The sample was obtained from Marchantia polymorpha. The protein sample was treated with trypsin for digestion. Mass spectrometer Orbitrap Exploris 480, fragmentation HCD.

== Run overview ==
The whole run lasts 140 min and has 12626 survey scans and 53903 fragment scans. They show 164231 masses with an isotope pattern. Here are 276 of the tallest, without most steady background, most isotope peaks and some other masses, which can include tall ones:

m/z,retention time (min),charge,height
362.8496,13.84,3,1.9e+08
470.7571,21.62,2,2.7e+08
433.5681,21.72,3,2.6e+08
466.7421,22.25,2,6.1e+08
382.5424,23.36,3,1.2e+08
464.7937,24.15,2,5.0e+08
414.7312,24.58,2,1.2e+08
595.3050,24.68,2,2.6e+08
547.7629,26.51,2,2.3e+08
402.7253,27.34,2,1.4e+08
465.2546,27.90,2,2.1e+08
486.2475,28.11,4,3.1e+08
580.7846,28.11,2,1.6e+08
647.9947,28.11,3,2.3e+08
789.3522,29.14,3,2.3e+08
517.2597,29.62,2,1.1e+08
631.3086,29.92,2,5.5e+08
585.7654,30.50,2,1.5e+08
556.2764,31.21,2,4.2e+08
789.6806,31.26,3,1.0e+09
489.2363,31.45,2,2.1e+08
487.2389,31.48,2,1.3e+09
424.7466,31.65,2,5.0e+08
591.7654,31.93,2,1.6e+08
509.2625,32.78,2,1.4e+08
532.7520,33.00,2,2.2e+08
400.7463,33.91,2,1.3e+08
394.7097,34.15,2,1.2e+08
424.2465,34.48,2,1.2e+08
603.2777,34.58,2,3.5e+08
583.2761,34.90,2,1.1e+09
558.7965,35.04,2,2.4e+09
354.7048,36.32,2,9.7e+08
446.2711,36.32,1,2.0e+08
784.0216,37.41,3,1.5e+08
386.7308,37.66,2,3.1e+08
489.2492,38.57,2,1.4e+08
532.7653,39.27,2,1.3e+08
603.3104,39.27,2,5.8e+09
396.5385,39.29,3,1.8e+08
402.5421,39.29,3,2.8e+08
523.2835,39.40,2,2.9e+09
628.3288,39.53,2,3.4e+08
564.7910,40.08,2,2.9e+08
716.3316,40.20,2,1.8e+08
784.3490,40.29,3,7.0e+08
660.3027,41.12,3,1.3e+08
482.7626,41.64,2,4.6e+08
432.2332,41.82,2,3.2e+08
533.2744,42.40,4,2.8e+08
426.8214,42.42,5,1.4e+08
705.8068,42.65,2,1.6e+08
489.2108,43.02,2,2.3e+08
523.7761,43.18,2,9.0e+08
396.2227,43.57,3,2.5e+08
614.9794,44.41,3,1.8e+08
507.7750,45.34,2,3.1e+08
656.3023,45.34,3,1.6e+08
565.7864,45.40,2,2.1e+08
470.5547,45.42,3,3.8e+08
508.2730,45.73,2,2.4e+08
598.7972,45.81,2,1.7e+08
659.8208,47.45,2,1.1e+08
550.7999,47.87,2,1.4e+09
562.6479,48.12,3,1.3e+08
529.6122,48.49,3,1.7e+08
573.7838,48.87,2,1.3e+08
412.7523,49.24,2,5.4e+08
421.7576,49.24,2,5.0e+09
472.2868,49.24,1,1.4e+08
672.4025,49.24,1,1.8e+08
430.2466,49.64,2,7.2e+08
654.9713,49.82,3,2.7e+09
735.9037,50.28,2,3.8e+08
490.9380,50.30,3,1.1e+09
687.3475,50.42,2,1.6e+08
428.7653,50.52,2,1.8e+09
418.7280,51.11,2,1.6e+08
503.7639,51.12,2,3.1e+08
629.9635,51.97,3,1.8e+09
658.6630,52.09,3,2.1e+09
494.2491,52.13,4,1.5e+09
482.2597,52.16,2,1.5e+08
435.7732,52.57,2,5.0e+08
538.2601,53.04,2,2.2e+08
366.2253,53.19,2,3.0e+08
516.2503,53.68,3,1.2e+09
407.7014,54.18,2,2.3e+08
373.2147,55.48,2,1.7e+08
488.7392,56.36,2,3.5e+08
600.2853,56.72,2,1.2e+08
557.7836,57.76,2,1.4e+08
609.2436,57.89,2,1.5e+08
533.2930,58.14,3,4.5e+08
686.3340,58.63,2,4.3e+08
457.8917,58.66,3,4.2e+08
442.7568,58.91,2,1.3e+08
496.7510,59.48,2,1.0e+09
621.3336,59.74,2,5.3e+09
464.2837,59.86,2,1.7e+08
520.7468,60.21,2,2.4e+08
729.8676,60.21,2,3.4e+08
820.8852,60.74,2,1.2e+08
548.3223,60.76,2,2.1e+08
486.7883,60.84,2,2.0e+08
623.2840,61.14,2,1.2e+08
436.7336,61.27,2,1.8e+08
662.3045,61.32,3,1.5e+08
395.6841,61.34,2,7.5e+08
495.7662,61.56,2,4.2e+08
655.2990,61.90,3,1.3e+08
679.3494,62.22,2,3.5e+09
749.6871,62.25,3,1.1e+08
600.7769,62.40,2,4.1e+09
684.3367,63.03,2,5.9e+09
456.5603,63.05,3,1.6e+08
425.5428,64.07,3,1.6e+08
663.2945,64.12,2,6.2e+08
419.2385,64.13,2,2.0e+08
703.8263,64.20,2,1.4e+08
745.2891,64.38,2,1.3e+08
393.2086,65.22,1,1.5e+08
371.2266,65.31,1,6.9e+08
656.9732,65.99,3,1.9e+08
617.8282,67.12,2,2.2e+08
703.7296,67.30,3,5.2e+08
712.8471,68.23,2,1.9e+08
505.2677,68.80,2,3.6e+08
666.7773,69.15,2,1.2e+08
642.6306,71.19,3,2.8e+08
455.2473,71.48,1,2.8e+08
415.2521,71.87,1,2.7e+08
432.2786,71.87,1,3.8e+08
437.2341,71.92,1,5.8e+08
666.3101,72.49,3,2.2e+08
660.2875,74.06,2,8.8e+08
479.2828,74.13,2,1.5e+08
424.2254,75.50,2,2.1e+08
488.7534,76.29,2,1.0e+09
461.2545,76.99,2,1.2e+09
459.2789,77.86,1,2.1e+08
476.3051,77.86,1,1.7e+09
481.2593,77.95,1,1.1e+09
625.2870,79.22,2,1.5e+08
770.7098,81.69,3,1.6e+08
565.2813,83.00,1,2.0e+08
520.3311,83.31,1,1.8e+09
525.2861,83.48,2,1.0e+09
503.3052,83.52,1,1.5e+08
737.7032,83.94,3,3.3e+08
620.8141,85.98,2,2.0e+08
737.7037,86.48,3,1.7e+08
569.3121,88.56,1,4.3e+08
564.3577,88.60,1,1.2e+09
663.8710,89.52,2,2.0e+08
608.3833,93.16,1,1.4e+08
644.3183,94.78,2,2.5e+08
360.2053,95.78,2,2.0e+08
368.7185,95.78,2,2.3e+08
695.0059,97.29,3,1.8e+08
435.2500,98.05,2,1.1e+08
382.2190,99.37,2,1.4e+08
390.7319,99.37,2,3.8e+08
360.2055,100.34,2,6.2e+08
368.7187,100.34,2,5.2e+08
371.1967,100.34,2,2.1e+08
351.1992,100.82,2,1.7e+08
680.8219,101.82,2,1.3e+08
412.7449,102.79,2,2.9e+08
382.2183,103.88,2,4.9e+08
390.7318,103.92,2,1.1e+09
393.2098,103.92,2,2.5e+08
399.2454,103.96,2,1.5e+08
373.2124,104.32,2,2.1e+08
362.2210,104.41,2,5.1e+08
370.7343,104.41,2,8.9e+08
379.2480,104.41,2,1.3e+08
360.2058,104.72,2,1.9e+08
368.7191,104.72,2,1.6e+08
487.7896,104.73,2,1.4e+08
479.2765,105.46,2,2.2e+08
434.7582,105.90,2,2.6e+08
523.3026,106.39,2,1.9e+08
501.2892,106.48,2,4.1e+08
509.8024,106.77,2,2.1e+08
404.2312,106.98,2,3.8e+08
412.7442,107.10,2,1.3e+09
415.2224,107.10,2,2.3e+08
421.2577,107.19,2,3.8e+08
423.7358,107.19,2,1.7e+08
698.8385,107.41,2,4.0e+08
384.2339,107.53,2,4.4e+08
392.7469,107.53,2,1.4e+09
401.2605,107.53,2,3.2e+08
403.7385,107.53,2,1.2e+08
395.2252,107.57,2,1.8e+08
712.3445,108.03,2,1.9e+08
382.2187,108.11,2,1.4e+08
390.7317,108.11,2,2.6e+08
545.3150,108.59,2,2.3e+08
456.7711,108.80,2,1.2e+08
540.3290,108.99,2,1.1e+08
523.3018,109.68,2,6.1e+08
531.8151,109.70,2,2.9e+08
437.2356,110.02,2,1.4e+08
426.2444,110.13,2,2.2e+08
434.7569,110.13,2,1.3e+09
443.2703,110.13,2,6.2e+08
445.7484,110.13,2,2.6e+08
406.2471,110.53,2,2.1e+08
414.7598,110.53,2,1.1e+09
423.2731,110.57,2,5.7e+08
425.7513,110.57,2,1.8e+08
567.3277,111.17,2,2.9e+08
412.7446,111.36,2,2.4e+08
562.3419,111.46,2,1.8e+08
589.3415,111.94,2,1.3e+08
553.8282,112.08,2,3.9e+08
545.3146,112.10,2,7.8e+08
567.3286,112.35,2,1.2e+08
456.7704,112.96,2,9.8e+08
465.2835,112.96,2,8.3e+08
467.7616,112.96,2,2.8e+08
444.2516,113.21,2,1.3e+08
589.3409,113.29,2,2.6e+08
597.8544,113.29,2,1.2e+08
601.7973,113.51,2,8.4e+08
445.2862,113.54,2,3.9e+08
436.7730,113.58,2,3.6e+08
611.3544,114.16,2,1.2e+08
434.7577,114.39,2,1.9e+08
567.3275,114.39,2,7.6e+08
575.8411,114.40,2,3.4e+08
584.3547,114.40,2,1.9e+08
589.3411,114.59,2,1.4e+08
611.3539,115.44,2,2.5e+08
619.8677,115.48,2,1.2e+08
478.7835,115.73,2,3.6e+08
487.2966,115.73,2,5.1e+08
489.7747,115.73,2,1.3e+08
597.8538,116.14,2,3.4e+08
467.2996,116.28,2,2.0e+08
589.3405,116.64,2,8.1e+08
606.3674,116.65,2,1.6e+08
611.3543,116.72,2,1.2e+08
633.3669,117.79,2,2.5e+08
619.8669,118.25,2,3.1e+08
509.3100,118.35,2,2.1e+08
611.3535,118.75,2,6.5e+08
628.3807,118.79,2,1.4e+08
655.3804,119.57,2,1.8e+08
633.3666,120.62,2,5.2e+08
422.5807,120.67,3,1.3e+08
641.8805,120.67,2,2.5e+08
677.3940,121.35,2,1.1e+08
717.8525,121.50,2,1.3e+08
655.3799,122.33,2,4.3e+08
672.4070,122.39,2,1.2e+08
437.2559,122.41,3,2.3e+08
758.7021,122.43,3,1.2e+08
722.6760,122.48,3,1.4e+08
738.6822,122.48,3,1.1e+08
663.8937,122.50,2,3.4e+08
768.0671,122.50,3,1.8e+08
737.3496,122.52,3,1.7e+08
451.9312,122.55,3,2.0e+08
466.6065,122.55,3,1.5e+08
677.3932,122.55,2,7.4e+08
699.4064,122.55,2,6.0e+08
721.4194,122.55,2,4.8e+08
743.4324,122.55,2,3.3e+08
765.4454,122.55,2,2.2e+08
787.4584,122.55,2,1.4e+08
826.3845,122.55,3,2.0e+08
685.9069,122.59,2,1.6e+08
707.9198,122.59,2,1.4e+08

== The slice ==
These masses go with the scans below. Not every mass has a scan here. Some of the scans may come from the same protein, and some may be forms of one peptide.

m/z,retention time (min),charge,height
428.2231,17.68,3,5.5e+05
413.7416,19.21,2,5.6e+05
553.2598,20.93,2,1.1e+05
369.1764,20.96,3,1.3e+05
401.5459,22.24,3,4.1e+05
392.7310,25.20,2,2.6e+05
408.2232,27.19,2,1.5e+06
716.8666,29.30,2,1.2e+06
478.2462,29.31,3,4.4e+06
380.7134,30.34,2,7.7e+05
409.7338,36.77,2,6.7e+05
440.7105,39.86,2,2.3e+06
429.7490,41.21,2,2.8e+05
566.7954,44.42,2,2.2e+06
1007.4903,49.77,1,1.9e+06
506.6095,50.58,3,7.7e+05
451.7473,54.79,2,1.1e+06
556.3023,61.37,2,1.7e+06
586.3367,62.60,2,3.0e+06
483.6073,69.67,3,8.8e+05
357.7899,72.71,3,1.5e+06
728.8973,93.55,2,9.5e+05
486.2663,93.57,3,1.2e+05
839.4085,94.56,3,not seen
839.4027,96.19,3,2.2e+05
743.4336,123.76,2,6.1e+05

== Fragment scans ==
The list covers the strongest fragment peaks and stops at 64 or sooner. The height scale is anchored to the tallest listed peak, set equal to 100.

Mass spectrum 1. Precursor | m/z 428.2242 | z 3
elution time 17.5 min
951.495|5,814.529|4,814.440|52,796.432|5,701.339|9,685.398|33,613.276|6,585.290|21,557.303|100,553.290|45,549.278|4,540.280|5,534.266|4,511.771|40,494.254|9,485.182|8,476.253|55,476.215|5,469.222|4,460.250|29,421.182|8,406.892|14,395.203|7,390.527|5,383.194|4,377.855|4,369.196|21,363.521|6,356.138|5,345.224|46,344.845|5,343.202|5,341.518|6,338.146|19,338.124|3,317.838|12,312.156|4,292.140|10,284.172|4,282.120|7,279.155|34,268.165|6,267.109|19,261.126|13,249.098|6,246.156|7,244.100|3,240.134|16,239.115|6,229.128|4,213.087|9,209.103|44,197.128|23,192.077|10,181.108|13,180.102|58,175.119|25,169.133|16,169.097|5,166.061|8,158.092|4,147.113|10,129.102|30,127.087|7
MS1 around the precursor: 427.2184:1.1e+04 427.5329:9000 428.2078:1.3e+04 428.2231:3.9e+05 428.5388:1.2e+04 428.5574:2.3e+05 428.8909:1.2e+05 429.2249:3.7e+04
Best match: LM(ox)AHEKPDVAR
How sure: very high, 99%
Protein: V-type proton ATPase subunit H (AXG93_4201s1610, A0A176WBA2)
Explained peaks: 557.303 is y5+ | 476.253 is y8++ | 814.440 is y7+ | 345.224 is y3+ | 553.290 is y10-CH4SO++ | 209.103 is int. AH | 511.771 is y9++ | 279.155 is y5++ | 685.398 is y6+ | 460.250 is y4+ | 175.119 is y1+ | 197.128 is b2-CH4SO+ | 585.290 is y10++ | 267.109 is int. HE | 338.146 is int. AHE | 406.892 is precursor-CH4SO+++ | 261.126 is b2+ | 181.108 is int. AH-CO | 317.838 is y8+++ | 213.087 is int. PD | 485.182 is int. M(ox)AHE | 246.156 is y2+ | 395.203 is int. HEK | 268.165 is b3-CH4SO+ | 249.098 is int. HE-H2O | 341.518 is y9+++ | 239.115 is int. HE-CO | 356.138 is int. M(ox)AH | 390.527 is y10+++ | 796.432 is y7-H2O+ | 343.202 is y6++ | 951.495 is y8+ | 540.280 is y5-NH3+ | 158.092 is y1-NH3+ | 469.222 is b4+ | 534.266 is b5-CH4SO+ | 383.194 is int. PDVA | 312.156 is int. PDV | 229.128 is y2-NH3+

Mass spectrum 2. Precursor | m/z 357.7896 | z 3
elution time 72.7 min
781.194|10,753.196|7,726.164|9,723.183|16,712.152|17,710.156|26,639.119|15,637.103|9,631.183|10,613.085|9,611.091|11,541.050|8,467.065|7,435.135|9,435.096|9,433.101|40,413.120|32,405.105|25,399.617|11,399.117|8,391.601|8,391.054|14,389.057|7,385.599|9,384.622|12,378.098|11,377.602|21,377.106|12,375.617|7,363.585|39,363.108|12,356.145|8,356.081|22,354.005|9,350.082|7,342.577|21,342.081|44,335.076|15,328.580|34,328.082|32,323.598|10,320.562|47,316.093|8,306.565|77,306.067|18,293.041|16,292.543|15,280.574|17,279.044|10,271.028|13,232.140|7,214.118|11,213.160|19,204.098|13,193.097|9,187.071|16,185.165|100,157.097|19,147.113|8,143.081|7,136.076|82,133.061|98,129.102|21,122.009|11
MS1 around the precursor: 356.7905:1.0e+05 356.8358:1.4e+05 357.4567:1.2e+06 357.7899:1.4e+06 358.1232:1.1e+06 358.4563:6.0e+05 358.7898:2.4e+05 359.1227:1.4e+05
Best match: unidentified

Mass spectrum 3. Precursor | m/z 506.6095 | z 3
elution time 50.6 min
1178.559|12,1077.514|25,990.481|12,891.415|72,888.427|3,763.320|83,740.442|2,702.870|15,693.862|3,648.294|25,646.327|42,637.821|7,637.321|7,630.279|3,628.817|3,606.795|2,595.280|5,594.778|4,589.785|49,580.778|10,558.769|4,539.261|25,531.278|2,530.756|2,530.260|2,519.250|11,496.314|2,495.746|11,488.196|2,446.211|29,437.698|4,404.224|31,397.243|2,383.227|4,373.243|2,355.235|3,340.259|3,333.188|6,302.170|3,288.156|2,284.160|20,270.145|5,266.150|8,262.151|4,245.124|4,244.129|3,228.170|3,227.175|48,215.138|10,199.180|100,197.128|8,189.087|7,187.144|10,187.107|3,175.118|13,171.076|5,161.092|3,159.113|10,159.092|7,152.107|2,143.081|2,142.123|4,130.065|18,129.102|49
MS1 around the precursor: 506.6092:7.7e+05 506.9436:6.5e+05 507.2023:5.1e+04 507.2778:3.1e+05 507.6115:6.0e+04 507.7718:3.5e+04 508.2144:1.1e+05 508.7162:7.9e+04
Best match: ILLTSVKDEDAASR
How sure: very high, 99%
Protein: Uncharacterized protein (AXG93_1865s1270, A0A176WGR3)
Explained peaks: 199.180 is a2+ | 763.320 is y7+ | 891.415 is y8+ | 589.785 is y11++ | 227.175 is b2+ | 646.327 is y12++ | 404.224 is y4+ | 446.211 is y8++ | 1077.514 is y10+ | 539.261 is y10++ | 648.294 is y6+ | 284.160 is int. LTS-H2O | 702.870 is y13++ | 175.118 is y1+ | 990.481 is y9+ | 1178.559 is y11+ | 519.250 is y5+ | 495.746 is y9++ | 159.113 is int. SV-CO | 187.144 is int. LT-CO | 580.778 is y11-H2O++ | 215.138 is int. LT | 197.128 is int. LT-H2O | 637.821 is y12-H2O++ isotope | 189.087 is int. TS | 637.321 is y12-H2O++ | 333.188 is y3+ | 270.145 is int. TSV-H2O | 171.076 is int. TS-H2O | 437.698 is y8-NH3++ | 262.151 is y2+ | 245.124 is y2-NH3+ | 244.129 is int. KD | 161.092 is int. TS-CO | 630.279 is y6-H2O+ | 693.862 is y13-H2O++ | 340.259 is b3+ | 228.170 is int. VK | 187.107 is int. SV | 302.170 is int. LTS | 488.196 is int. KDED | 530.260 is y10-H2O++ | 143.081 is int. AA | 288.156 is int. TSV

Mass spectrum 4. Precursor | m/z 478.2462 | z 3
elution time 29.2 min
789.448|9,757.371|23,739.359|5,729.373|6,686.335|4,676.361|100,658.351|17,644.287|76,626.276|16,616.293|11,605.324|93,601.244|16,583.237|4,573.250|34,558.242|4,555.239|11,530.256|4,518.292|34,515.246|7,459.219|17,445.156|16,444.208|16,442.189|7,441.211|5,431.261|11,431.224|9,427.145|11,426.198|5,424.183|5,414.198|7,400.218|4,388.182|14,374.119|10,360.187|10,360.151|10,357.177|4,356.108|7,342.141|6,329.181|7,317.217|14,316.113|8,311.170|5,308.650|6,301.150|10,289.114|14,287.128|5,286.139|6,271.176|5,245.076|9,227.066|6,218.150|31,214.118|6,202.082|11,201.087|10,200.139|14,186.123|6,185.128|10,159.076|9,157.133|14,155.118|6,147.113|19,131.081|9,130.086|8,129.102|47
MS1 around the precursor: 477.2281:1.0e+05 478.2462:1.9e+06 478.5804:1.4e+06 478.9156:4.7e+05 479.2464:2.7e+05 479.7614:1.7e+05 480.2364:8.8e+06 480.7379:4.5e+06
Best match: AKEDEALASSNVAK
How sure: very high, 99%
Protein: Uncharacterized protein (AXG93_1865s1270, A0A176WGR3)
Explained peaks: 676.361 is y7+ | 605.324 is y6+ | 644.287 is b6+ | 129.102 is y1-H2O+ | 518.292 is y5+ | 573.250 is b5+ | 218.150 is y2+ | 757.371 is b7+ | 147.113 is y1+ | 658.351 is y7-H2O+ | 445.156 is int. EDEA | 444.208 is b4+ | 626.276 is b6-H2O+ | 289.114 is int. SSN | 200.139 is b2+ | 388.182 is int. SSNV | 317.217 is y3+ | 157.133 is int. AL-CO | 555.239 is b5-H2O+ | 202.082 is int. SN | 616.293 is a6+ | 431.261 is y4+ | 301.150 is int. SNV | 374.119 is int. EDE | 360.151 is int. ASSN | 201.087 is int. EA | 185.128 is int. AL | 789.448 is y8+ | 131.081 is int. AS-CO | 159.076 is int. AS | 245.076 is int. ED | 316.113 is int. DEA | 130.086 is y1-NH3+ | 356.108 is int. EDE-H2O | 329.181 is b3+ | 214.118 is int. NV | 186.123 is int. NV-CO | 227.066 is int. ED-H2O | 729.373 is a7+ | 287.128 is b5++ | 739.359 is b7-H2O+ | 311.170 is b3-H2O+ | 426.198 is b4-H2O+

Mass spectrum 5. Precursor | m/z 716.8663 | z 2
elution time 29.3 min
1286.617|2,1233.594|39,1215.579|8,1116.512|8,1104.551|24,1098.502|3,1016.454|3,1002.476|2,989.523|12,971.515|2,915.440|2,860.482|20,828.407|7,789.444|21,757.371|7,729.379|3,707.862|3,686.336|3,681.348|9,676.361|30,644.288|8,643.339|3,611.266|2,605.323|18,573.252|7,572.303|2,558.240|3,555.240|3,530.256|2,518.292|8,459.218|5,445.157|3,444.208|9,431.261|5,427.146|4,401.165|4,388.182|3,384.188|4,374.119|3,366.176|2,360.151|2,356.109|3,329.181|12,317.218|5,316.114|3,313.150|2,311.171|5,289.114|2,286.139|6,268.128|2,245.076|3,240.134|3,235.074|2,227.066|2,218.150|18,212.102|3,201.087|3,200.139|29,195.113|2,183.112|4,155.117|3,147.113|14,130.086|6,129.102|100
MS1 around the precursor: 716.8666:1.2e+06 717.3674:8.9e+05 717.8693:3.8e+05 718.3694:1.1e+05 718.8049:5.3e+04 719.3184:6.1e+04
Same neutral mass as scan 4, in a different charge state and at about the same time. Shared peaks include that scan's y1+, y2+, y3+, y4+, y5+, y6+, y7+ and y8+.
Best match: AKEDEALASSNVAK
How sure: very high, 99%
Protein: Uncharacterized protein (AXG93_1865s1270, A0A176WGR3)
Explained peaks: 129.102 is y1-H2O+ | 1233.594 is y12+ | 676.361 is y7+ | 200.139 is b2+ | 1104.551 is y11+ | 789.444 is y8+ | 860.482 is y9+ | 218.150 is y2+ | 605.323 is y6+ | 147.113 is y1+ | 989.523 is y10+ | 329.181 is b3+ | 681.348 is y13++ | 444.208 is b4+ | 518.292 is y5+ | 1215.579 is b12+ | 644.288 is b6+ | 1116.512 is b11+ | 828.407 is b8+ | 573.252 is b5+ | 757.371 is b7+ | 130.086 is y1-NH3+ | 311.171 is b3-H2O+ | 431.261 is y4+ | 317.218 is y3+ | 183.112 is b2-NH3+ | 356.109 is int. EDE-H2O | 1098.502 is b11-H2O+ | 707.862 is precursor-H2O++ | 316.114 is int. DEA | 374.119 is int. EDE | 245.076 is int. ED | 555.240 is b5-H2O+ | 201.087 is int. EA | 445.157 is int. EDEA | 388.182 is int. SSNV | 729.379 is a7+ | 915.440 is b9+ | 1286.617 is b13+ | 289.114 is int. SSN | 1002.476 is b10+ | 971.515 is y10-H2O+ | 360.151 is int. ASSN | 227.066 is int. ED-H2O

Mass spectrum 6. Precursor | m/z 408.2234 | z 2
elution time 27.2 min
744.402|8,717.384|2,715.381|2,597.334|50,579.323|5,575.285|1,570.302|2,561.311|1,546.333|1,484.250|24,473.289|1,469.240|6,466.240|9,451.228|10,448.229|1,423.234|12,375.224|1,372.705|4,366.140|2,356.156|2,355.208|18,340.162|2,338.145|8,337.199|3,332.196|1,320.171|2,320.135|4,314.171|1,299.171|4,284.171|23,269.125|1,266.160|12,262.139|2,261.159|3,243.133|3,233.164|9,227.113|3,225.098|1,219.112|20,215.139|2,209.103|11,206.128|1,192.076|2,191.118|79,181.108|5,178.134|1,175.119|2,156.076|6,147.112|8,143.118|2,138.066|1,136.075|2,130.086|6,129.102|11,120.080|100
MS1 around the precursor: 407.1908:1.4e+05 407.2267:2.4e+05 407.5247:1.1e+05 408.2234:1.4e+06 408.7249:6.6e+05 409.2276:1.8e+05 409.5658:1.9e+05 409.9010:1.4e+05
Best match: AFLEAHK
How sure: very high, 99%
Protein: Uncharacterized protein (AXG93_1865s1270, A0A176WGR3)
Explained peaks: 120.080 is imm(F) | 191.118 is a2+ | 597.334 is y5+ | 484.250 is y4+ | 284.171 is y2+ | 219.112 is b2+ | 355.208 is y3+ | 266.160 is y2-H2O+ | 209.103 is int. AH | 129.102 is y1-H2O+ | 451.228 is int. LEAH | 233.164 is int. FL-CO | 466.240 is y4-H2O+ | 147.112 is y1+ | 338.145 is int. EAH | 744.402 is y6+ | 130.086 is y1-NH3+ | 579.323 is y5-H2O+ | 181.108 is int. AH-CO | 372.705 is y6++ | 299.171 is y5++ | 320.135 is int. EAH-H2O | 261.159 is int. FL | 243.133 is int. LE | 337.199 is y3-H2O+ | 215.139 is int. LE-CO | 314.171 is int. LEA | 332.196 is b3+

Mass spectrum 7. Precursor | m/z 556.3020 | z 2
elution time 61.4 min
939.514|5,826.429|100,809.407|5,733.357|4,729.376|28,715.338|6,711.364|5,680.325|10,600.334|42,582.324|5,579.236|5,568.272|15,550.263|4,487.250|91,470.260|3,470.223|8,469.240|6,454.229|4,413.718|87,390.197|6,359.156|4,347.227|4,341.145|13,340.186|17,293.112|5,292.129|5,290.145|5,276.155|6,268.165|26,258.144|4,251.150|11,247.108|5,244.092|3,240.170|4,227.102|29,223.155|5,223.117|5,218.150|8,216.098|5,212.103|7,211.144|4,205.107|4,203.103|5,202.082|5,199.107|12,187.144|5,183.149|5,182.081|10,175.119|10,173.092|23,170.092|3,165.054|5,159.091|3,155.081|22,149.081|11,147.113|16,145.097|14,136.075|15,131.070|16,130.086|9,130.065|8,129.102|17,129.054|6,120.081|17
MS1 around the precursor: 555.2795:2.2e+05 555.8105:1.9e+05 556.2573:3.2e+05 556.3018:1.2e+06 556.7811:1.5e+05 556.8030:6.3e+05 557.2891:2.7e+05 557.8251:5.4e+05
Best match: ATLPELPNEK
How sure: very high, 99%
Protein: Glutamyl-tRNA(Gln) amidotransferase subunit B, chloroplastic/mitochondrial (GATB, A0A176WMY5)
Explained peaks: 826.429 is y7+ | 487.250 is y4+ | 413.718 is y7++ | 600.334 is y5+ | 227.102 is int. PE | 729.376 is y6+ | 268.165 is b3-H2O+ | 173.092 is b2+ | 155.081 is b2-H2O+ | 340.186 is int. LPE | 129.102 is y1-H2O+ | 147.113 is y1+ | 145.097 is a2+ | 341.145 is int. PNE | 199.107 is int. PE-CO | 680.325 is int. PELPNE | 130.086 is y1-NH3+ | 470.223 is y4-NH3+ | 212.103 is int. PN | 390.197 is y3+ | 469.240 is y4-H2O+ | 276.155 is y2+ | 216.098 is int. NE-CO | 939.514 is y8+ | 582.324 is y5-H2O+ | 183.149 is int. LP-CO | 711.364 is y6-H2O+ | 809.407 is y7-NH3+ | 211.144 is int. LP | 258.144 is y2-H2O+ | 454.229 is int. ELPN | 244.092 is int. NE | 470.260 is y8++

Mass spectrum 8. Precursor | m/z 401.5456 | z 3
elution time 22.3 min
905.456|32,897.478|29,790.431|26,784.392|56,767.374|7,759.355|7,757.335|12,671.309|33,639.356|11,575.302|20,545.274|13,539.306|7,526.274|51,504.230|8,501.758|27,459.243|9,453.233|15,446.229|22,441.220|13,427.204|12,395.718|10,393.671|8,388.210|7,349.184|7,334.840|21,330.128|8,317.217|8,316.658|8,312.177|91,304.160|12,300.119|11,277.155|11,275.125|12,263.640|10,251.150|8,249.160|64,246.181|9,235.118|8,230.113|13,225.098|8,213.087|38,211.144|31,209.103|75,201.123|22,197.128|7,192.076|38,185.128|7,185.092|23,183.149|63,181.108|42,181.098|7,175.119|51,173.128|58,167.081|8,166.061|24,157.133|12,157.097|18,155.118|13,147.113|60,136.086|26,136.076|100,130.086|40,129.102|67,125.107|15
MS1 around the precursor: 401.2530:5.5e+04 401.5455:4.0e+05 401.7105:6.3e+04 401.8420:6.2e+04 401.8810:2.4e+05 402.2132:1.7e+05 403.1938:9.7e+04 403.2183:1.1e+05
Best match: LSPDSKEEAVK
How sure: very high, 99%
Protein: Uncharacterized protein (AXG93_1865s1270, A0A176WGR3)
Explained peaks: 129.102 is y1-H2O+ | 147.113 is y1+ | 173.128 is a2+ | 130.086 is y1-NH3+ | 905.456 is y8+ | 501.758 is y9++ | 790.431 is y7+ | 201.123 is b2+ | 334.840 is y9+++ | 575.302 is y5+ | 453.233 is y8++ | 545.274 is y10++ | 300.119 is int. SPD | 395.718 is y7++ | 246.181 is y2+ | 317.217 is y3+ | 330.128 is int. EEA

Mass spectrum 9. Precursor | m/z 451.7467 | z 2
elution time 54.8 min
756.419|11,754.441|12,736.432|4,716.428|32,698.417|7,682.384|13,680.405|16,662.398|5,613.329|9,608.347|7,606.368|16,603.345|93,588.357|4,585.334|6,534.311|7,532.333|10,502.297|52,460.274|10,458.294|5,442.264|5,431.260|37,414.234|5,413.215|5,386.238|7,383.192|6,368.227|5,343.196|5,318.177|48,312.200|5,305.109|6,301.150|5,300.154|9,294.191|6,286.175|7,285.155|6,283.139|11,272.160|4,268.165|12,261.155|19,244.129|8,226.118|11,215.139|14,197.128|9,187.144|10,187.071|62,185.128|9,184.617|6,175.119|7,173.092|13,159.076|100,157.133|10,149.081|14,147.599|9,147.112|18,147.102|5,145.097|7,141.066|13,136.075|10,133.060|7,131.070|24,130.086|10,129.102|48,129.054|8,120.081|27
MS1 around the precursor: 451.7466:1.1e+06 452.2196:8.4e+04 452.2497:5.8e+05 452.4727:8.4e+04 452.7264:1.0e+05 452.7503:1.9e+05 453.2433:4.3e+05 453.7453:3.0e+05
Best match: DALTALGNK
How sure: high, 90%
Protein: Uncharacterized protein (AXG93_1865s1270, A0A176WGR3)
Explained peaks: 159.076 is a2+ | 603.345 is y6+ | 187.071 is b2+ | 502.297 is y5+ | 318.177 is y3+ | 129.102 is y1-H2O+ | 431.260 is y4+ | 716.428 is y7+ | 261.155 is y2+ | 147.112 is y1+ | 215.139 is int. LT | 173.092 is int. TA | 268.165 is int. ALT-H2O | 157.133 is int. AL-CO | 187.144 is int. LT-CO | 130.086 is y1-NH3+ | 197.128 is int. LT-H2O | 185.128 is int. AL | 300.154 is b3+ | 244.129 is y2-NH3+ | 286.175 is int. ALT | 145.097 is int. TA-CO | 698.417 is y7-H2O+ | 383.192 is b4-H2O+ | 285.155 is int. LGN | 301.150 is y3-NH3+ | 414.234 is y4-NH3+ | 343.196 is int. TALG | 272.160 is a3+

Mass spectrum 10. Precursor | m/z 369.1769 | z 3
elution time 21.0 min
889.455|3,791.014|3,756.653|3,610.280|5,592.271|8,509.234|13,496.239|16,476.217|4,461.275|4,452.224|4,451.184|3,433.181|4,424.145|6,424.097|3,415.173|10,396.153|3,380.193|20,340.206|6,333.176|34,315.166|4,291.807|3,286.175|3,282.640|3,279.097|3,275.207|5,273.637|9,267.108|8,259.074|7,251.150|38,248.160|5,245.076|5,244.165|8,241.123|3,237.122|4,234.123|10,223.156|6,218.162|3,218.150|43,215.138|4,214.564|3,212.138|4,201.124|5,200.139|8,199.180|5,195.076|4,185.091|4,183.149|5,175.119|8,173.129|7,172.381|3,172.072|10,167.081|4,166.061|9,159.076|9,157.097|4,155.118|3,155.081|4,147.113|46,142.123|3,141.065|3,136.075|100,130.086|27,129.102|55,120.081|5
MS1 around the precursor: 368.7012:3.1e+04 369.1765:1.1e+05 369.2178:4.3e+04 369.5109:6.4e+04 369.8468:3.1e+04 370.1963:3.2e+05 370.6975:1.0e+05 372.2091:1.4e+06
Best match: LHEETYDAK
How sure: very high, 99%
Protein: NADPH--cytochrome P450 reductase (AXG93_3786s1130, A0A176VZK1)
Explained peaks: 136.075 is imm(Y) | 129.102 is y1-H2O+ | 147.113 is y1+ | 218.150 is y2+ | 251.150 is b2+ | 333.176 is y3+ | 130.086 is y1-NH3+ | 380.193 is b3+ | 496.239 is y4+ | 509.234 is b4+ | 200.139 is y2-H2O+ | 267.108 is int. HE | 592.271 is b5-H2O+ | 223.156 is a2+ | 610.280 is b5+ | 201.124 is y2-NH3+ | 315.166 is y3-H2O+ | 279.097 is int. YD | 396.153 is int. HEE | 451.184 is int. TYDA

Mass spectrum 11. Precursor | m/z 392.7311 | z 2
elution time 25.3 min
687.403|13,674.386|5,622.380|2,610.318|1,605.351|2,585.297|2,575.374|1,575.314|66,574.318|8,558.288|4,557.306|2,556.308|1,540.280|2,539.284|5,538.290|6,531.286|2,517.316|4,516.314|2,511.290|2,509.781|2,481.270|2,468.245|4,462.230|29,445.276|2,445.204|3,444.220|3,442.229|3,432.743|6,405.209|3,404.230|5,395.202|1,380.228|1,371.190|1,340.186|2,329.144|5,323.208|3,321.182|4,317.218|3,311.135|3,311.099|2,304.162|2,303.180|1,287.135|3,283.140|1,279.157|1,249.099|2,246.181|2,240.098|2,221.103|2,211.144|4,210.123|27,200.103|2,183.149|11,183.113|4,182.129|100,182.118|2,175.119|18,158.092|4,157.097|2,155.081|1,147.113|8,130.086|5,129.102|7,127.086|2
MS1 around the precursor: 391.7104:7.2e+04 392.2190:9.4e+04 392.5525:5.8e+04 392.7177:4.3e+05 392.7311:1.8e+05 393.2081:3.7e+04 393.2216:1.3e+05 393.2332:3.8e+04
Best match: PLEQAVK
How sure: very high, 99%
Protein: Uncharacterized protein (AXG93_1865s1270, A0A176WGR3)
Explained peaks: 687.403 is y6+ | 183.149 is a2+ | 574.318 is y5+ | 147.113 is y1+ | 129.102 is y1-H2O+ | 539.284 is b5+ | 130.086 is y1-NH3+ | 468.245 is b4+ | 211.144 is b2+ | 317.218 is y3+ | 246.181 is y2+ | 340.186 is b3+ | 445.276 is y4+ | 511.290 is a5+ | 556.308 is y5-H2O+

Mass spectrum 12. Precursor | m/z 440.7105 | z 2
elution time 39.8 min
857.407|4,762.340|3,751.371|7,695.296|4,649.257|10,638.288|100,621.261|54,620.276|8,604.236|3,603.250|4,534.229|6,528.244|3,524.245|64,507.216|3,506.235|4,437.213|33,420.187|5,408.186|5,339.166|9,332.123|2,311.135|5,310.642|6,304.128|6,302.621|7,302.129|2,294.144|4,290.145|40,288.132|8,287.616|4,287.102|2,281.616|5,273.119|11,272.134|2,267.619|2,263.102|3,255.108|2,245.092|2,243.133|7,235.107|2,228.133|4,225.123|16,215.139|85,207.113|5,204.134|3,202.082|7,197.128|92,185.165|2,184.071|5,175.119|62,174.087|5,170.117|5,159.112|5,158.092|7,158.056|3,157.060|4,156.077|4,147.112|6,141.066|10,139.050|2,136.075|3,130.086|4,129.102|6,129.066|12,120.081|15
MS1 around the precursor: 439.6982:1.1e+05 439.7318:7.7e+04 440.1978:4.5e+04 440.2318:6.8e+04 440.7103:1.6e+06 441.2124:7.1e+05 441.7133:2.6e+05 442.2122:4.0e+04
Best match: ELNSFDR
How sure: very high, 99%
Protein: V-type proton ATPase subunit H (AXG93_4201s1610, A0A176WBA2)
Explained peaks: 638.288 is y5+ | 215.139 is a2+ | 524.245 is y4+ | 175.119 is y1+ | 621.261 is y5-NH3+ | 290.145 is y2+ | 437.213 is y3+ | 225.123 is b2-H2O+ | 120.081 is imm(F) | 273.119 is y2-NH3+ | 339.166 is b3-H2O+ | 620.276 is y5-H2O+ | 751.371 is y6+ | 243.133 is b2+ | 202.082 is int. NS | 158.092 is y1-NH3+ | 310.642 is y5-H2O++ | 420.187 is y3-NH3+ | 311.135 is y5-NH3++ | 174.087 is int. NS-CO | 207.113 is int. SF-CO | 184.071 is int. NS-H2O | 228.133 is int. LN | 506.235 is y4-H2O+ | 507.216 is y4-NH3+ | 263.102 is int. FD | 235.107 is int. SF | 272.134 is y2-H2O+

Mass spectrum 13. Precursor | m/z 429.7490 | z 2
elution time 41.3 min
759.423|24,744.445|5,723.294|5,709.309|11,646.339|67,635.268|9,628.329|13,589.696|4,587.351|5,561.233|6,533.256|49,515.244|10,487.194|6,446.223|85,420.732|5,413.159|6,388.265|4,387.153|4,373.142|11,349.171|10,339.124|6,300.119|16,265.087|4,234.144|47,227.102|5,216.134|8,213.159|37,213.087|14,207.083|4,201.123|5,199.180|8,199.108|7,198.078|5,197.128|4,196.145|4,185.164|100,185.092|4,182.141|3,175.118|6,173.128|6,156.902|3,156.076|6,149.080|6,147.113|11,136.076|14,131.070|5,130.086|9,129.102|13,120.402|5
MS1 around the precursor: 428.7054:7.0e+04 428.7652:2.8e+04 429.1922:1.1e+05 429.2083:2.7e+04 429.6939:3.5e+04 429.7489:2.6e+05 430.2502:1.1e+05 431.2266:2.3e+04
Best match: VLLSPDSK
How sure: very high, 99%
Protein: Uncharacterized protein (AXG93_1865s1270, A0A176WGR3)
Explained peaks: 185.164 is a2+ | 446.223 is y4+ | 646.339 is y6+ | 533.256 is y5+ | 234.144 is y2+ | 213.159 is b2+ | 759.423 is y7+ | 300.119 is int. SPD | 213.087 is int. PD | 129.102 is y1-H2O+ | 628.329 is y6-H2O+ | 147.113 is y1+ | 349.171 is y3+ | 515.244 is y5-H2O+ | 130.086 is y1-NH3+ | 216.134 is y2-H2O+ | 173.128 is int. LS-CO | 201.123 is int. LS | 387.153 is int. SPDS | 185.092 is int. SP

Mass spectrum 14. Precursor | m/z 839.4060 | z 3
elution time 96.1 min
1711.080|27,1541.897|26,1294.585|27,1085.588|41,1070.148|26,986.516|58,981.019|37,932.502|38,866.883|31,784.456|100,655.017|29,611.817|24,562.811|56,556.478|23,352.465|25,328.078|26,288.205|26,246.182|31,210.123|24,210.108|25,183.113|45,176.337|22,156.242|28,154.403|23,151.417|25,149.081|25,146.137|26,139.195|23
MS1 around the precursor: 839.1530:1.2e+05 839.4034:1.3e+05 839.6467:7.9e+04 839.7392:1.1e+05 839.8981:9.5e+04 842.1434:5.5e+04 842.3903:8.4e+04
Best match: (pyro)-QVDDDPDGDKLLHVSDPLEQAVK
How sure: high, 90%
Protein: Uncharacterized protein (AXG93_1865s1270, A0A176WGR3)
Explained peaks: 784.456 is y7+ | 986.516 is y9+ | 183.113 is a2+ | 1085.588 is y10+ | 932.502 is y17++ | 981.019 is y18++ | 866.883 is b16++ | 246.182 is y2+ | 1294.585 is b12+ | 611.817 is y11++

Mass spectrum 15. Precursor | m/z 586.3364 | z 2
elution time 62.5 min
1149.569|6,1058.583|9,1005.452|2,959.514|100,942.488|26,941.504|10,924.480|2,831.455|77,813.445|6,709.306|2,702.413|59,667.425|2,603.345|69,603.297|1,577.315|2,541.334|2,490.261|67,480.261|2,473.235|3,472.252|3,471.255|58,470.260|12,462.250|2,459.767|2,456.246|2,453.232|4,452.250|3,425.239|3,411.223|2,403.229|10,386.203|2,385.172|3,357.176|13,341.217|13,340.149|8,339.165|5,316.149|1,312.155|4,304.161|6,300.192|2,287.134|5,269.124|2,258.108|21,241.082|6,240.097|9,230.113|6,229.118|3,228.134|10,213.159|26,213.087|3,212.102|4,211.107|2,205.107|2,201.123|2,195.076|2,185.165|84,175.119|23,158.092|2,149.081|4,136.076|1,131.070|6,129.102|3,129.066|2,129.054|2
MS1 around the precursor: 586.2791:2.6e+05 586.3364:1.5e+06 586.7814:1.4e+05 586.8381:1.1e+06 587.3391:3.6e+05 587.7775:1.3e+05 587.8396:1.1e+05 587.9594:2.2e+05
Best match: LVQEVISVER
How sure: very high, 99%
Protein: Uncharacterized protein (AXG93_1865s1270, A0A176WGR3)
Explained peaks: 959.514 is y8+ | 185.165 is a2+ | 831.455 is y7+ | 603.345 is y5+ | 490.261 is y4+ | 702.413 is y6+ | 471.255 is y8-H2O++ | 213.159 is b2+ | 942.488 is y8-NH3+ | 175.119 is y1+ | 258.108 is int. QE | 357.176 is int. VQE | 341.217 is b3+ | 470.260 is b4+ | 228.134 is int. VQ | 403.229 is y3+ | 941.504 is y8-H2O+ | 1058.583 is y9+ | 240.097 is int. QE-H2O | 230.113 is int. QE-CO | 304.161 is y2+ | 813.445 is y7-H2O+ | 339.165 is int. VQE-H2O | 287.134 is y2-NH3+ | 453.232 is b4-NH3+ | 452.250 is b4-H2O+ | 473.235 is y4-NH3+ | 229.118 is int. EV | 472.252 is y4-H2O+ | 211.107 is int. EV-H2O | 201.123 is int. IS | 456.246 is int. VQEV | 158.092 is y1-NH3+ | 480.261 is y8++ | 386.203 is y3-NH3+ | 300.192 is int. VIS | 316.149 is int. SVE

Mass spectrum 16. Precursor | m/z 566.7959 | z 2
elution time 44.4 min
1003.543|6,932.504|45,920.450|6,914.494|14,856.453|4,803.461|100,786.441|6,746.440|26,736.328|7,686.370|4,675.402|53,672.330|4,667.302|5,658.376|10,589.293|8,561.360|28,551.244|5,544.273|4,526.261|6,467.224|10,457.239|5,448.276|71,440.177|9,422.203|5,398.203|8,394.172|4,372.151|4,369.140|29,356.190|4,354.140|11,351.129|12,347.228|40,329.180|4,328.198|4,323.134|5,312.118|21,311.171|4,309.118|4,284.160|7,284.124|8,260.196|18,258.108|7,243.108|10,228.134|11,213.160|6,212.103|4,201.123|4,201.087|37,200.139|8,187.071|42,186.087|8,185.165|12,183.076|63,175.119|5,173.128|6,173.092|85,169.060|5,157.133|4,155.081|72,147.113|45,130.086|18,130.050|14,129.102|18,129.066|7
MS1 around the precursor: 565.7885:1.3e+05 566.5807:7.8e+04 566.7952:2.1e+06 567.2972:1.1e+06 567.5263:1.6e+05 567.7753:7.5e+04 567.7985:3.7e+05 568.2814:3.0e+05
Best match: EAEGANITSIK
How sure: very high, 99%
Protein: HECT-type E3 ubiquitin transferase (AXG93_3911s1340, A0A176W4J0)
Explained peaks: 803.461 is y8+ | 173.092 is a2+ | 448.276 is y4+ | 183.076 is b2-H2O+ | 675.402 is y6+ | 147.113 is y1+ | 932.504 is y9+ | 187.071 is int. EG | 347.228 is y3+ | 201.087 is b2+ | 369.140 is b4-H2O+ | 561.360 is y5+ | 746.440 is y7+ | 312.118 is b3-H2O+ | 130.086 is y1-NH3+ | 260.196 is y2+ | 129.102 is y1-H2O+ | 914.494 is y9-H2O+ | 228.134 is int. NI | 243.108 is int. GAN | 658.376 is y6-NH3+ | 440.177 is b5-H2O+ | 186.087 is int. AN | 200.139 is int. NI-CO | 129.066 is int. GA | 258.108 is int. AEG | 173.128 is int. SI-CO | 1003.543 is y10+ | 786.441 is y8-NH3+ | 667.302 is b7-H2O+ | 169.060 is int. EG-H2O | 372.151 is int. EGAN | 356.190 is int. GANI | 201.123 is int. SI | 311.171 is int. NIT-H2O | 329.180 is int. NIT

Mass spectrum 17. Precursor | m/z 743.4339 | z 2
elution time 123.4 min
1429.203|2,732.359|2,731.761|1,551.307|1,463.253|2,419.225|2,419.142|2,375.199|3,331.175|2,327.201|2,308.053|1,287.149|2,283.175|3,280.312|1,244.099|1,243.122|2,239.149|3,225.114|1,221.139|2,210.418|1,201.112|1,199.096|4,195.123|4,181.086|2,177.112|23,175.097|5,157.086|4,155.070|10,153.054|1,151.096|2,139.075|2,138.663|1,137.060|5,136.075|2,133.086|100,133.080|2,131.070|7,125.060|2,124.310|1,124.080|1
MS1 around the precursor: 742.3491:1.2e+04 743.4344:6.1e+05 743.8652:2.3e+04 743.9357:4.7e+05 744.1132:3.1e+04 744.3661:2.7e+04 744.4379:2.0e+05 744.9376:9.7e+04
Best match: no peptide assigned

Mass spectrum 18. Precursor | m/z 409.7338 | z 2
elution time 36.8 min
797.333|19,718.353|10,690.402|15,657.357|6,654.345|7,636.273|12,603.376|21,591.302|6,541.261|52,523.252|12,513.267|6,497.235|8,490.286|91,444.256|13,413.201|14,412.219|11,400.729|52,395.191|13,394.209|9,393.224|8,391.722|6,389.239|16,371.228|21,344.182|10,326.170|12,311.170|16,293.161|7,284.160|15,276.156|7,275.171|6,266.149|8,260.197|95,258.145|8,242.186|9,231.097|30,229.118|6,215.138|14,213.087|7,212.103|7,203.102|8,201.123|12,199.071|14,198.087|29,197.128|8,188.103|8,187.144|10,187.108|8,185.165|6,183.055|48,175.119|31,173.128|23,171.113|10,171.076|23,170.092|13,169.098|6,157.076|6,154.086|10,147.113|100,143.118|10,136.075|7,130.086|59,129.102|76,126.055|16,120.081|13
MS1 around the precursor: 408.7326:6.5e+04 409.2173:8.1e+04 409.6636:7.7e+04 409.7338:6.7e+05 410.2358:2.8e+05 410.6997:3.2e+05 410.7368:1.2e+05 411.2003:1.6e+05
Best match: QSITELK
How sure: very high, 99%
Protein: Glutamyl-tRNA(Gln) amidotransferase subunit B, chloroplastic/mitochondrial (GATB, A0A176WMY5)
Explained peaks: 147.113 is y1+ | 260.197 is y2+ | 490.286 is y4+ | 129.102 is y1-H2O+ | 130.086 is y1-NH3+ | 541.261 is b5-H2O+ | 400.729 is precursor-H2O++ | 231.097 is int. TE | 198.087 is b2-H2O+ | 173.128 is int. SI-CO | 371.228 is y3-H2O+ | 603.376 is y5+ | 389.239 is y3+ | 311.170 is b3-H2O+ | 690.402 is y6+ | 413.201 is b4-NH3+ | 199.071 is b2-NH3+ | 215.138 is int. IT | 326.170 is int. ITE-H2O | 201.123 is int. SI | 412.219 is b4-H2O+ | 344.182 is int. ITE | 187.144 is int. IT-CO | 242.186 is y2-H2O+ | 188.103 is a2+ | 197.128 is int. IT-H2O | 203.102 is int. TE-CO | 654.345 is b6-H2O+ | 213.087 is int. TE-H2O

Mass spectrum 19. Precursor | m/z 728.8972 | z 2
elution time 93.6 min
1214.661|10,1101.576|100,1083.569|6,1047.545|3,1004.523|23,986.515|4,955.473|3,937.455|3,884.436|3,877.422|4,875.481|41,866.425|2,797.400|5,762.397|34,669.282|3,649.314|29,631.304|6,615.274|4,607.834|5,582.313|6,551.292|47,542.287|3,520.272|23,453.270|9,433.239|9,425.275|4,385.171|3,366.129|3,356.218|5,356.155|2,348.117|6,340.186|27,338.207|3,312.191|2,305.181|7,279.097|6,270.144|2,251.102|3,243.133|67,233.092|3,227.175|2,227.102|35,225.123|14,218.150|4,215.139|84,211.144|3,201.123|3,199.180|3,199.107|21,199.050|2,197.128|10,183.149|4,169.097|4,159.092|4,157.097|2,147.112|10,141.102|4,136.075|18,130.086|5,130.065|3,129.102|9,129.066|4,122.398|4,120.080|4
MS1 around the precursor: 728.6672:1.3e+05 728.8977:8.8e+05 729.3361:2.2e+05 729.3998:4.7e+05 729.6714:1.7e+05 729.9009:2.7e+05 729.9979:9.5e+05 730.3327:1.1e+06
Best match: EILPELLESGASAK
How sure: very high, 99%
Protein: Glutamyl-tRNA(Gln) amidotransferase subunit B, chloroplastic/mitochondrial (GATB, A0A176WMY5)
Explained peaks: 1101.576 is y11+ | 215.139 is a2+ | 243.133 is b2+ | 551.292 is y11++ | 875.481 is y9+ | 227.102 is int. PE | 762.397 is y8+ | 649.314 is y7+ | 340.186 is int. LPE | 1004.523 is y10+ | 520.272 is y6+ | 199.107 is int. PE-CO | 225.123 is b2-H2O+ | 1214.661 is y12+ | 147.112 is y1+ | 129.102 is y1-H2O+ | 453.270 is b4+ | 433.239 is y5+ | 305.181 is y3+ | 582.313 is b5+ | 1083.569 is y11-H2O+ | 631.304 is y7-H2O+ | 607.834 is y12++ | 356.218 is b3+ | 130.086 is y1-NH3+ | 183.149 is int. LP-CO | 218.150 is y2+ | 425.275 is a4+ | 986.515 is y10-H2O+ | 129.066 is int. GA | 201.123 is y2-NH3+ | 211.144 is int. LP | 199.180 is int. IL-CO | 338.207 is b3-H2O+ | 542.287 is y11-H2O++ | 227.175 is int. IL

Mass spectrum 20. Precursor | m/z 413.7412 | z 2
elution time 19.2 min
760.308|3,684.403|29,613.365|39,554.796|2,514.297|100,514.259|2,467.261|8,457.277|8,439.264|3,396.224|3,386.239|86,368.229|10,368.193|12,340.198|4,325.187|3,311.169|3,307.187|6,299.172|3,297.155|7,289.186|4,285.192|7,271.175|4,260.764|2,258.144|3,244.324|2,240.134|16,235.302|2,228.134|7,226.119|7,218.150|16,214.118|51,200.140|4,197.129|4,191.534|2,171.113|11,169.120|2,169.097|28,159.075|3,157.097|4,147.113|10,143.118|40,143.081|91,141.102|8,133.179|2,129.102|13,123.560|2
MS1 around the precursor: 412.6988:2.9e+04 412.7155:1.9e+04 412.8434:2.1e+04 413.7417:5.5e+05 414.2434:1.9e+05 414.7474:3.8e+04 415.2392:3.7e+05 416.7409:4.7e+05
Best match: AAAVGAPAAK
How sure: very high, 99%
Protein: HECT-type E3 ubiquitin transferase (AXG93_3911s1340, A0A176W4J0)
Explained peaks: 514.297 is y6+ | 143.081 is b2+ | 386.239 is y4+ | 214.118 is b3+ | 143.118 is int. AV-CO | 613.365 is y7+ | 684.403 is y8+ | 169.097 is int. AP | 218.150 is y2+ | 240.134 is int. APA | 129.102 is y1-H2O+ | 171.113 is int. AV | 147.113 is y1+ | 368.229 is y4-H2O+ | 457.277 is y5+ | 141.102 is int. AP-CO | 297.155 is int. GAPA | 226.119 is int. GAP | 228.134 is int. AVG | 307.187 is y7++ | 289.186 is y3+ | 200.140 is y2-H2O+ | 271.175 is y3-H2O+ | 157.097 is int. VG | 325.187 is int. VGAP | 311.169 is int. APAA | 299.172 is int. AAVG

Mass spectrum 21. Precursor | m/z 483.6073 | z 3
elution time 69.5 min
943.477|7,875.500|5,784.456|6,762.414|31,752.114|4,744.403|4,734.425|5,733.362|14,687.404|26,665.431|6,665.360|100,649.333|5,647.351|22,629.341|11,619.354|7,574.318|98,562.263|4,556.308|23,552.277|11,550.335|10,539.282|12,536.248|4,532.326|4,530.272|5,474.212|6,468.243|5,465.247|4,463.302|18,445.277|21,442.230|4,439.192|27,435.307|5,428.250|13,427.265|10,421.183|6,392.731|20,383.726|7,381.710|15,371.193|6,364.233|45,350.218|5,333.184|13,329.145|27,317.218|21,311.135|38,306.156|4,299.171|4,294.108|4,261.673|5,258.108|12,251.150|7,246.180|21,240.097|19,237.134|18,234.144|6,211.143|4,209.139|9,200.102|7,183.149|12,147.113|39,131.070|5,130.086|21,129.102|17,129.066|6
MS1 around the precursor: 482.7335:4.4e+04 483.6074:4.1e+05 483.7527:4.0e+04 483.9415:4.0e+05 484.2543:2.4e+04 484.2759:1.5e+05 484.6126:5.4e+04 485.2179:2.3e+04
Against scan 11, this peptide measures about 664.35 Da heavier. The peaks in common include scan 11's y1+, y2+, y3+, y4+, y5+ and y6+. Shifted by that mass: scan 11's b2+ to 875.500 (b8+ here).
Best match: LLHVSDPLEQAVK
How sure: very high, 99%
Protein: Uncharacterized protein (AXG93_1865s1270, A0A176WGR3)
Explained peaks: 665.360 is b6+ | 574.318 is y5+ | 364.233 is b3+ | 147.113 is y1+ | 311.135 is int. EQA-H2O | 762.414 is b7+ | 439.192 is int. HVSD | 329.145 is int. EQA | 687.404 is y6+ | 556.308 is y5-H2O+ | 647.351 is b6-H2O+ | 130.086 is y1-NH3+ | 317.218 is y3+ | 445.277 is y4+ | 246.180 is y2+ | 392.731 is y7++ | 240.097 is int. EQ-H2O | 463.302 is b4+ | 237.134 is int. HV | 129.102 is y1-H2O+ | 381.710 is b7++ | 428.250 is y4-NH3+ | 333.184 is b6++ | 183.149 is int. PL-CO | 258.108 is int. EQ | 539.282 is int. PLEQA | 427.265 is y4-H2O+ | 550.335 is b5+ | 209.139 is int. HV-CO | 200.102 is int. QA | 251.150 is int. LH | 383.726 is y7-H2O++ | 784.456 is y7+ | 371.193 is int. LEQ | 468.243 is int. PLEQ | 435.307 is a4+ | 350.218 is int. LHV | 875.500 is b8+ | 744.403 is b7-H2O+ | 211.143 is int. PL | 532.326 is b5-H2O+ | 442.230 is int. LEQA | 299.171 is int. QAV

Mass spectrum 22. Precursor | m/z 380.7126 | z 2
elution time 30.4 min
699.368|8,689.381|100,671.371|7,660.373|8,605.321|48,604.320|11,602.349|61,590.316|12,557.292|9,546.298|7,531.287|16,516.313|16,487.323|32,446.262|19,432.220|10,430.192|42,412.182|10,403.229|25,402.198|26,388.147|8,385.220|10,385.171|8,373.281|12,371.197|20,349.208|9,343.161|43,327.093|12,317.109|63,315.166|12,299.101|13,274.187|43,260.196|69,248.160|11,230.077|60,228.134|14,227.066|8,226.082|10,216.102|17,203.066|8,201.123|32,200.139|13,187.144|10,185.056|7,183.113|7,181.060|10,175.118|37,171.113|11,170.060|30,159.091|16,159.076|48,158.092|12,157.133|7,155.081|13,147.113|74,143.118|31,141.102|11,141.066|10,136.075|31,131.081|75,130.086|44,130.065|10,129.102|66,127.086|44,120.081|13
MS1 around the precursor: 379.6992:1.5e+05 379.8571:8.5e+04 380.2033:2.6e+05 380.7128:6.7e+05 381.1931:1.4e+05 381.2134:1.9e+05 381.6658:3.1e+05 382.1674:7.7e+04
Best match: ASDNILK
How sure: high, 95%
Protein: Uncharacterized protein (AXG93_1865s1270, A0A176WGR3)
Explained peaks: 689.381 is y6+ | 131.081 is a2+ | 147.113 is y1+ | 260.196 is y2+ | 129.102 is y1-H2O+ | 317.109 is int. SDN | 602.349 is y5+ | 159.076 is b2+ | 130.086 is y1-NH3+ | 343.161 is int. DNI | 430.192 is int. SDNI | 487.323 is y4+ | 299.101 is int. SDN-H2O | 373.281 is y3+ | 141.066 is b2-H2O+ | 388.147 is b4+ | 671.371 is y6-H2O+

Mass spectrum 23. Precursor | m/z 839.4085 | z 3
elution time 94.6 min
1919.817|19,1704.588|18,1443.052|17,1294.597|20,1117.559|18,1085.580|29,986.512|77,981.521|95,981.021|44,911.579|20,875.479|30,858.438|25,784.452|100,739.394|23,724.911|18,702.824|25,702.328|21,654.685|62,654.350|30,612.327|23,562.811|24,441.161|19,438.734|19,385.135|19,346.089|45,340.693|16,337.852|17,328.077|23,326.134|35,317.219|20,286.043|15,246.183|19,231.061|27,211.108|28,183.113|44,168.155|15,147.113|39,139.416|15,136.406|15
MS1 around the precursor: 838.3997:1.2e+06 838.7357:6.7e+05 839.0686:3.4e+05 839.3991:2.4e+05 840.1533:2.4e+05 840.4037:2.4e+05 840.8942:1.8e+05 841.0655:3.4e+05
Same precursor as scan 14, but 2 min earlier. Shared peaks include that scan's b12+, y2+, y7+, y9+, y10+ and y18++.
Best match: (pyro)-QVDDDPDGDKLLHVSDPLEQAVK
How sure: very high, 99%
Protein: Uncharacterized protein (AXG93_1865s1270, A0A176WGR3)
Explained peaks: 784.452 is y7+ | 981.521 is y18++ isotope | 986.512 is y9+ | 346.089 is int. DDD | 183.113 is a2+ | 981.021 is y18++ | 147.113 is y1+ | 326.134 is b3+ | 1085.580 is y10+ | 211.108 is b2+ | 231.061 is int. DD | 317.219 is y3+ | 1294.597 is b12+ | 385.135 is int. DPDG | 441.161 is b4+ | 246.183 is y2+ | 724.911 is y13++

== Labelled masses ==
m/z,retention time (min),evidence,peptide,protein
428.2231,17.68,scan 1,LM(ox)AHEKPDVAR,V-type proton ATPase subunit H (A0A176WBA2)
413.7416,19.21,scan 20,AAAVGAPAAK,HECT-type E3 ubiquitin transferase (A0A176W4J0)
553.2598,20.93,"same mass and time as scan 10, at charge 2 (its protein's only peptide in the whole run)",LHEETYDAK,NADPH--cytochrome P450 reductase (A0A176VZK1) (rests on one peptide)
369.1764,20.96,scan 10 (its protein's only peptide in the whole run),LHEETYDAK,NADPH--cytochrome P450 reductase (A0A176VZK1) (rests on one peptide)
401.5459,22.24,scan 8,LSPDSKEEAVK,Uncharacterized protein (A0A176WGR3)
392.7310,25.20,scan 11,PLEQAVK,Uncharacterized protein (A0A176WGR3)
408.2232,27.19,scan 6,AFLEAHK,Uncharacterized protein (A0A176WGR3)
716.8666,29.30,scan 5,AKEDEALASSNVAK,Uncharacterized protein (A0A176WGR3)
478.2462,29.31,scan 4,AKEDEALASSNVAK,Uncharacterized protein (A0A176WGR3)
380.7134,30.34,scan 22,ASDNILK,Uncharacterized protein (A0A176WGR3)
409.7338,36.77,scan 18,QSITELK,GATB
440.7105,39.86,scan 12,ELNSFDR,V-type proton ATPase subunit H (A0A176WBA2)
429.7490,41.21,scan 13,VLLSPDSK,Uncharacterized protein (A0A176WGR3)
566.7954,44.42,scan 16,EAEGANITSIK,HECT-type E3 ubiquitin transferase (A0A176W4J0)
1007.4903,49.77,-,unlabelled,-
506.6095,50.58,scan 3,ILLTSVKDEDAASR,Uncharacterized protein (A0A176WGR3)
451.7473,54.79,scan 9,DALTALGNK,Uncharacterized protein (A0A176WGR3)
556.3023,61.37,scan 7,ATLPELPNEK,GATB
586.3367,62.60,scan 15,LVQEVISVER,Uncharacterized protein (A0A176WGR3)
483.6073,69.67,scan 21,LLHVSDPLEQAVK,Uncharacterized protein (A0A176WGR3)
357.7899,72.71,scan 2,unlabelled,-
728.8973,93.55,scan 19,EILPELLESGASAK,GATB
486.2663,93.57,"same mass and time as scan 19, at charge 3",EILPELLESGASAK,GATB
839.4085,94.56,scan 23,(pyro)-QVDDDPDGDKLLHVSDPLEQAVK,Uncharacterized protein (A0A176WGR3)
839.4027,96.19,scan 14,(pyro)-QVDDDPDGDKLLHVSDPLEQAVK,Uncharacterized protein (A0A176WGR3)
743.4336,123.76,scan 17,unlabelled,-

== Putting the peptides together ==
- Scans 1 and 12: 2 peptides of V-type proton ATPase subunit H (AXG93_4201s1610, A0A176WBA2). These scans cover residues 336-342 and 428-438 of its 458 residues.
- Scans 3, 4, 5, 6, 8, 9, 11, 13, 14, 15, 21, 22 and 23: 11 peptides of Uncharacterized protein (AXG93_1865s1270, A0A176WGR3). These scans cover residues 90-96, 687-700, 711-733, 806-824, 832-838, 852-864 and 898-911 of its 952 residues.
- Scans 7, 18 and 19: 3 peptides of Glutamyl-tRNA(Gln) amidotransferase subunit B, chloroplastic/mitochondrial (GATB, A0A176WMY5). These scans cover residues 403-412, 469-475 and 500-513 of its 586 residues.
- Scans 16 and 20: 2 peptides of HECT-type E3 ubiquitin transferase (AXG93_3911s1340, A0A176W4J0). These scans cover residues 1048-1058 and 1089-1098 of its 1980 residues.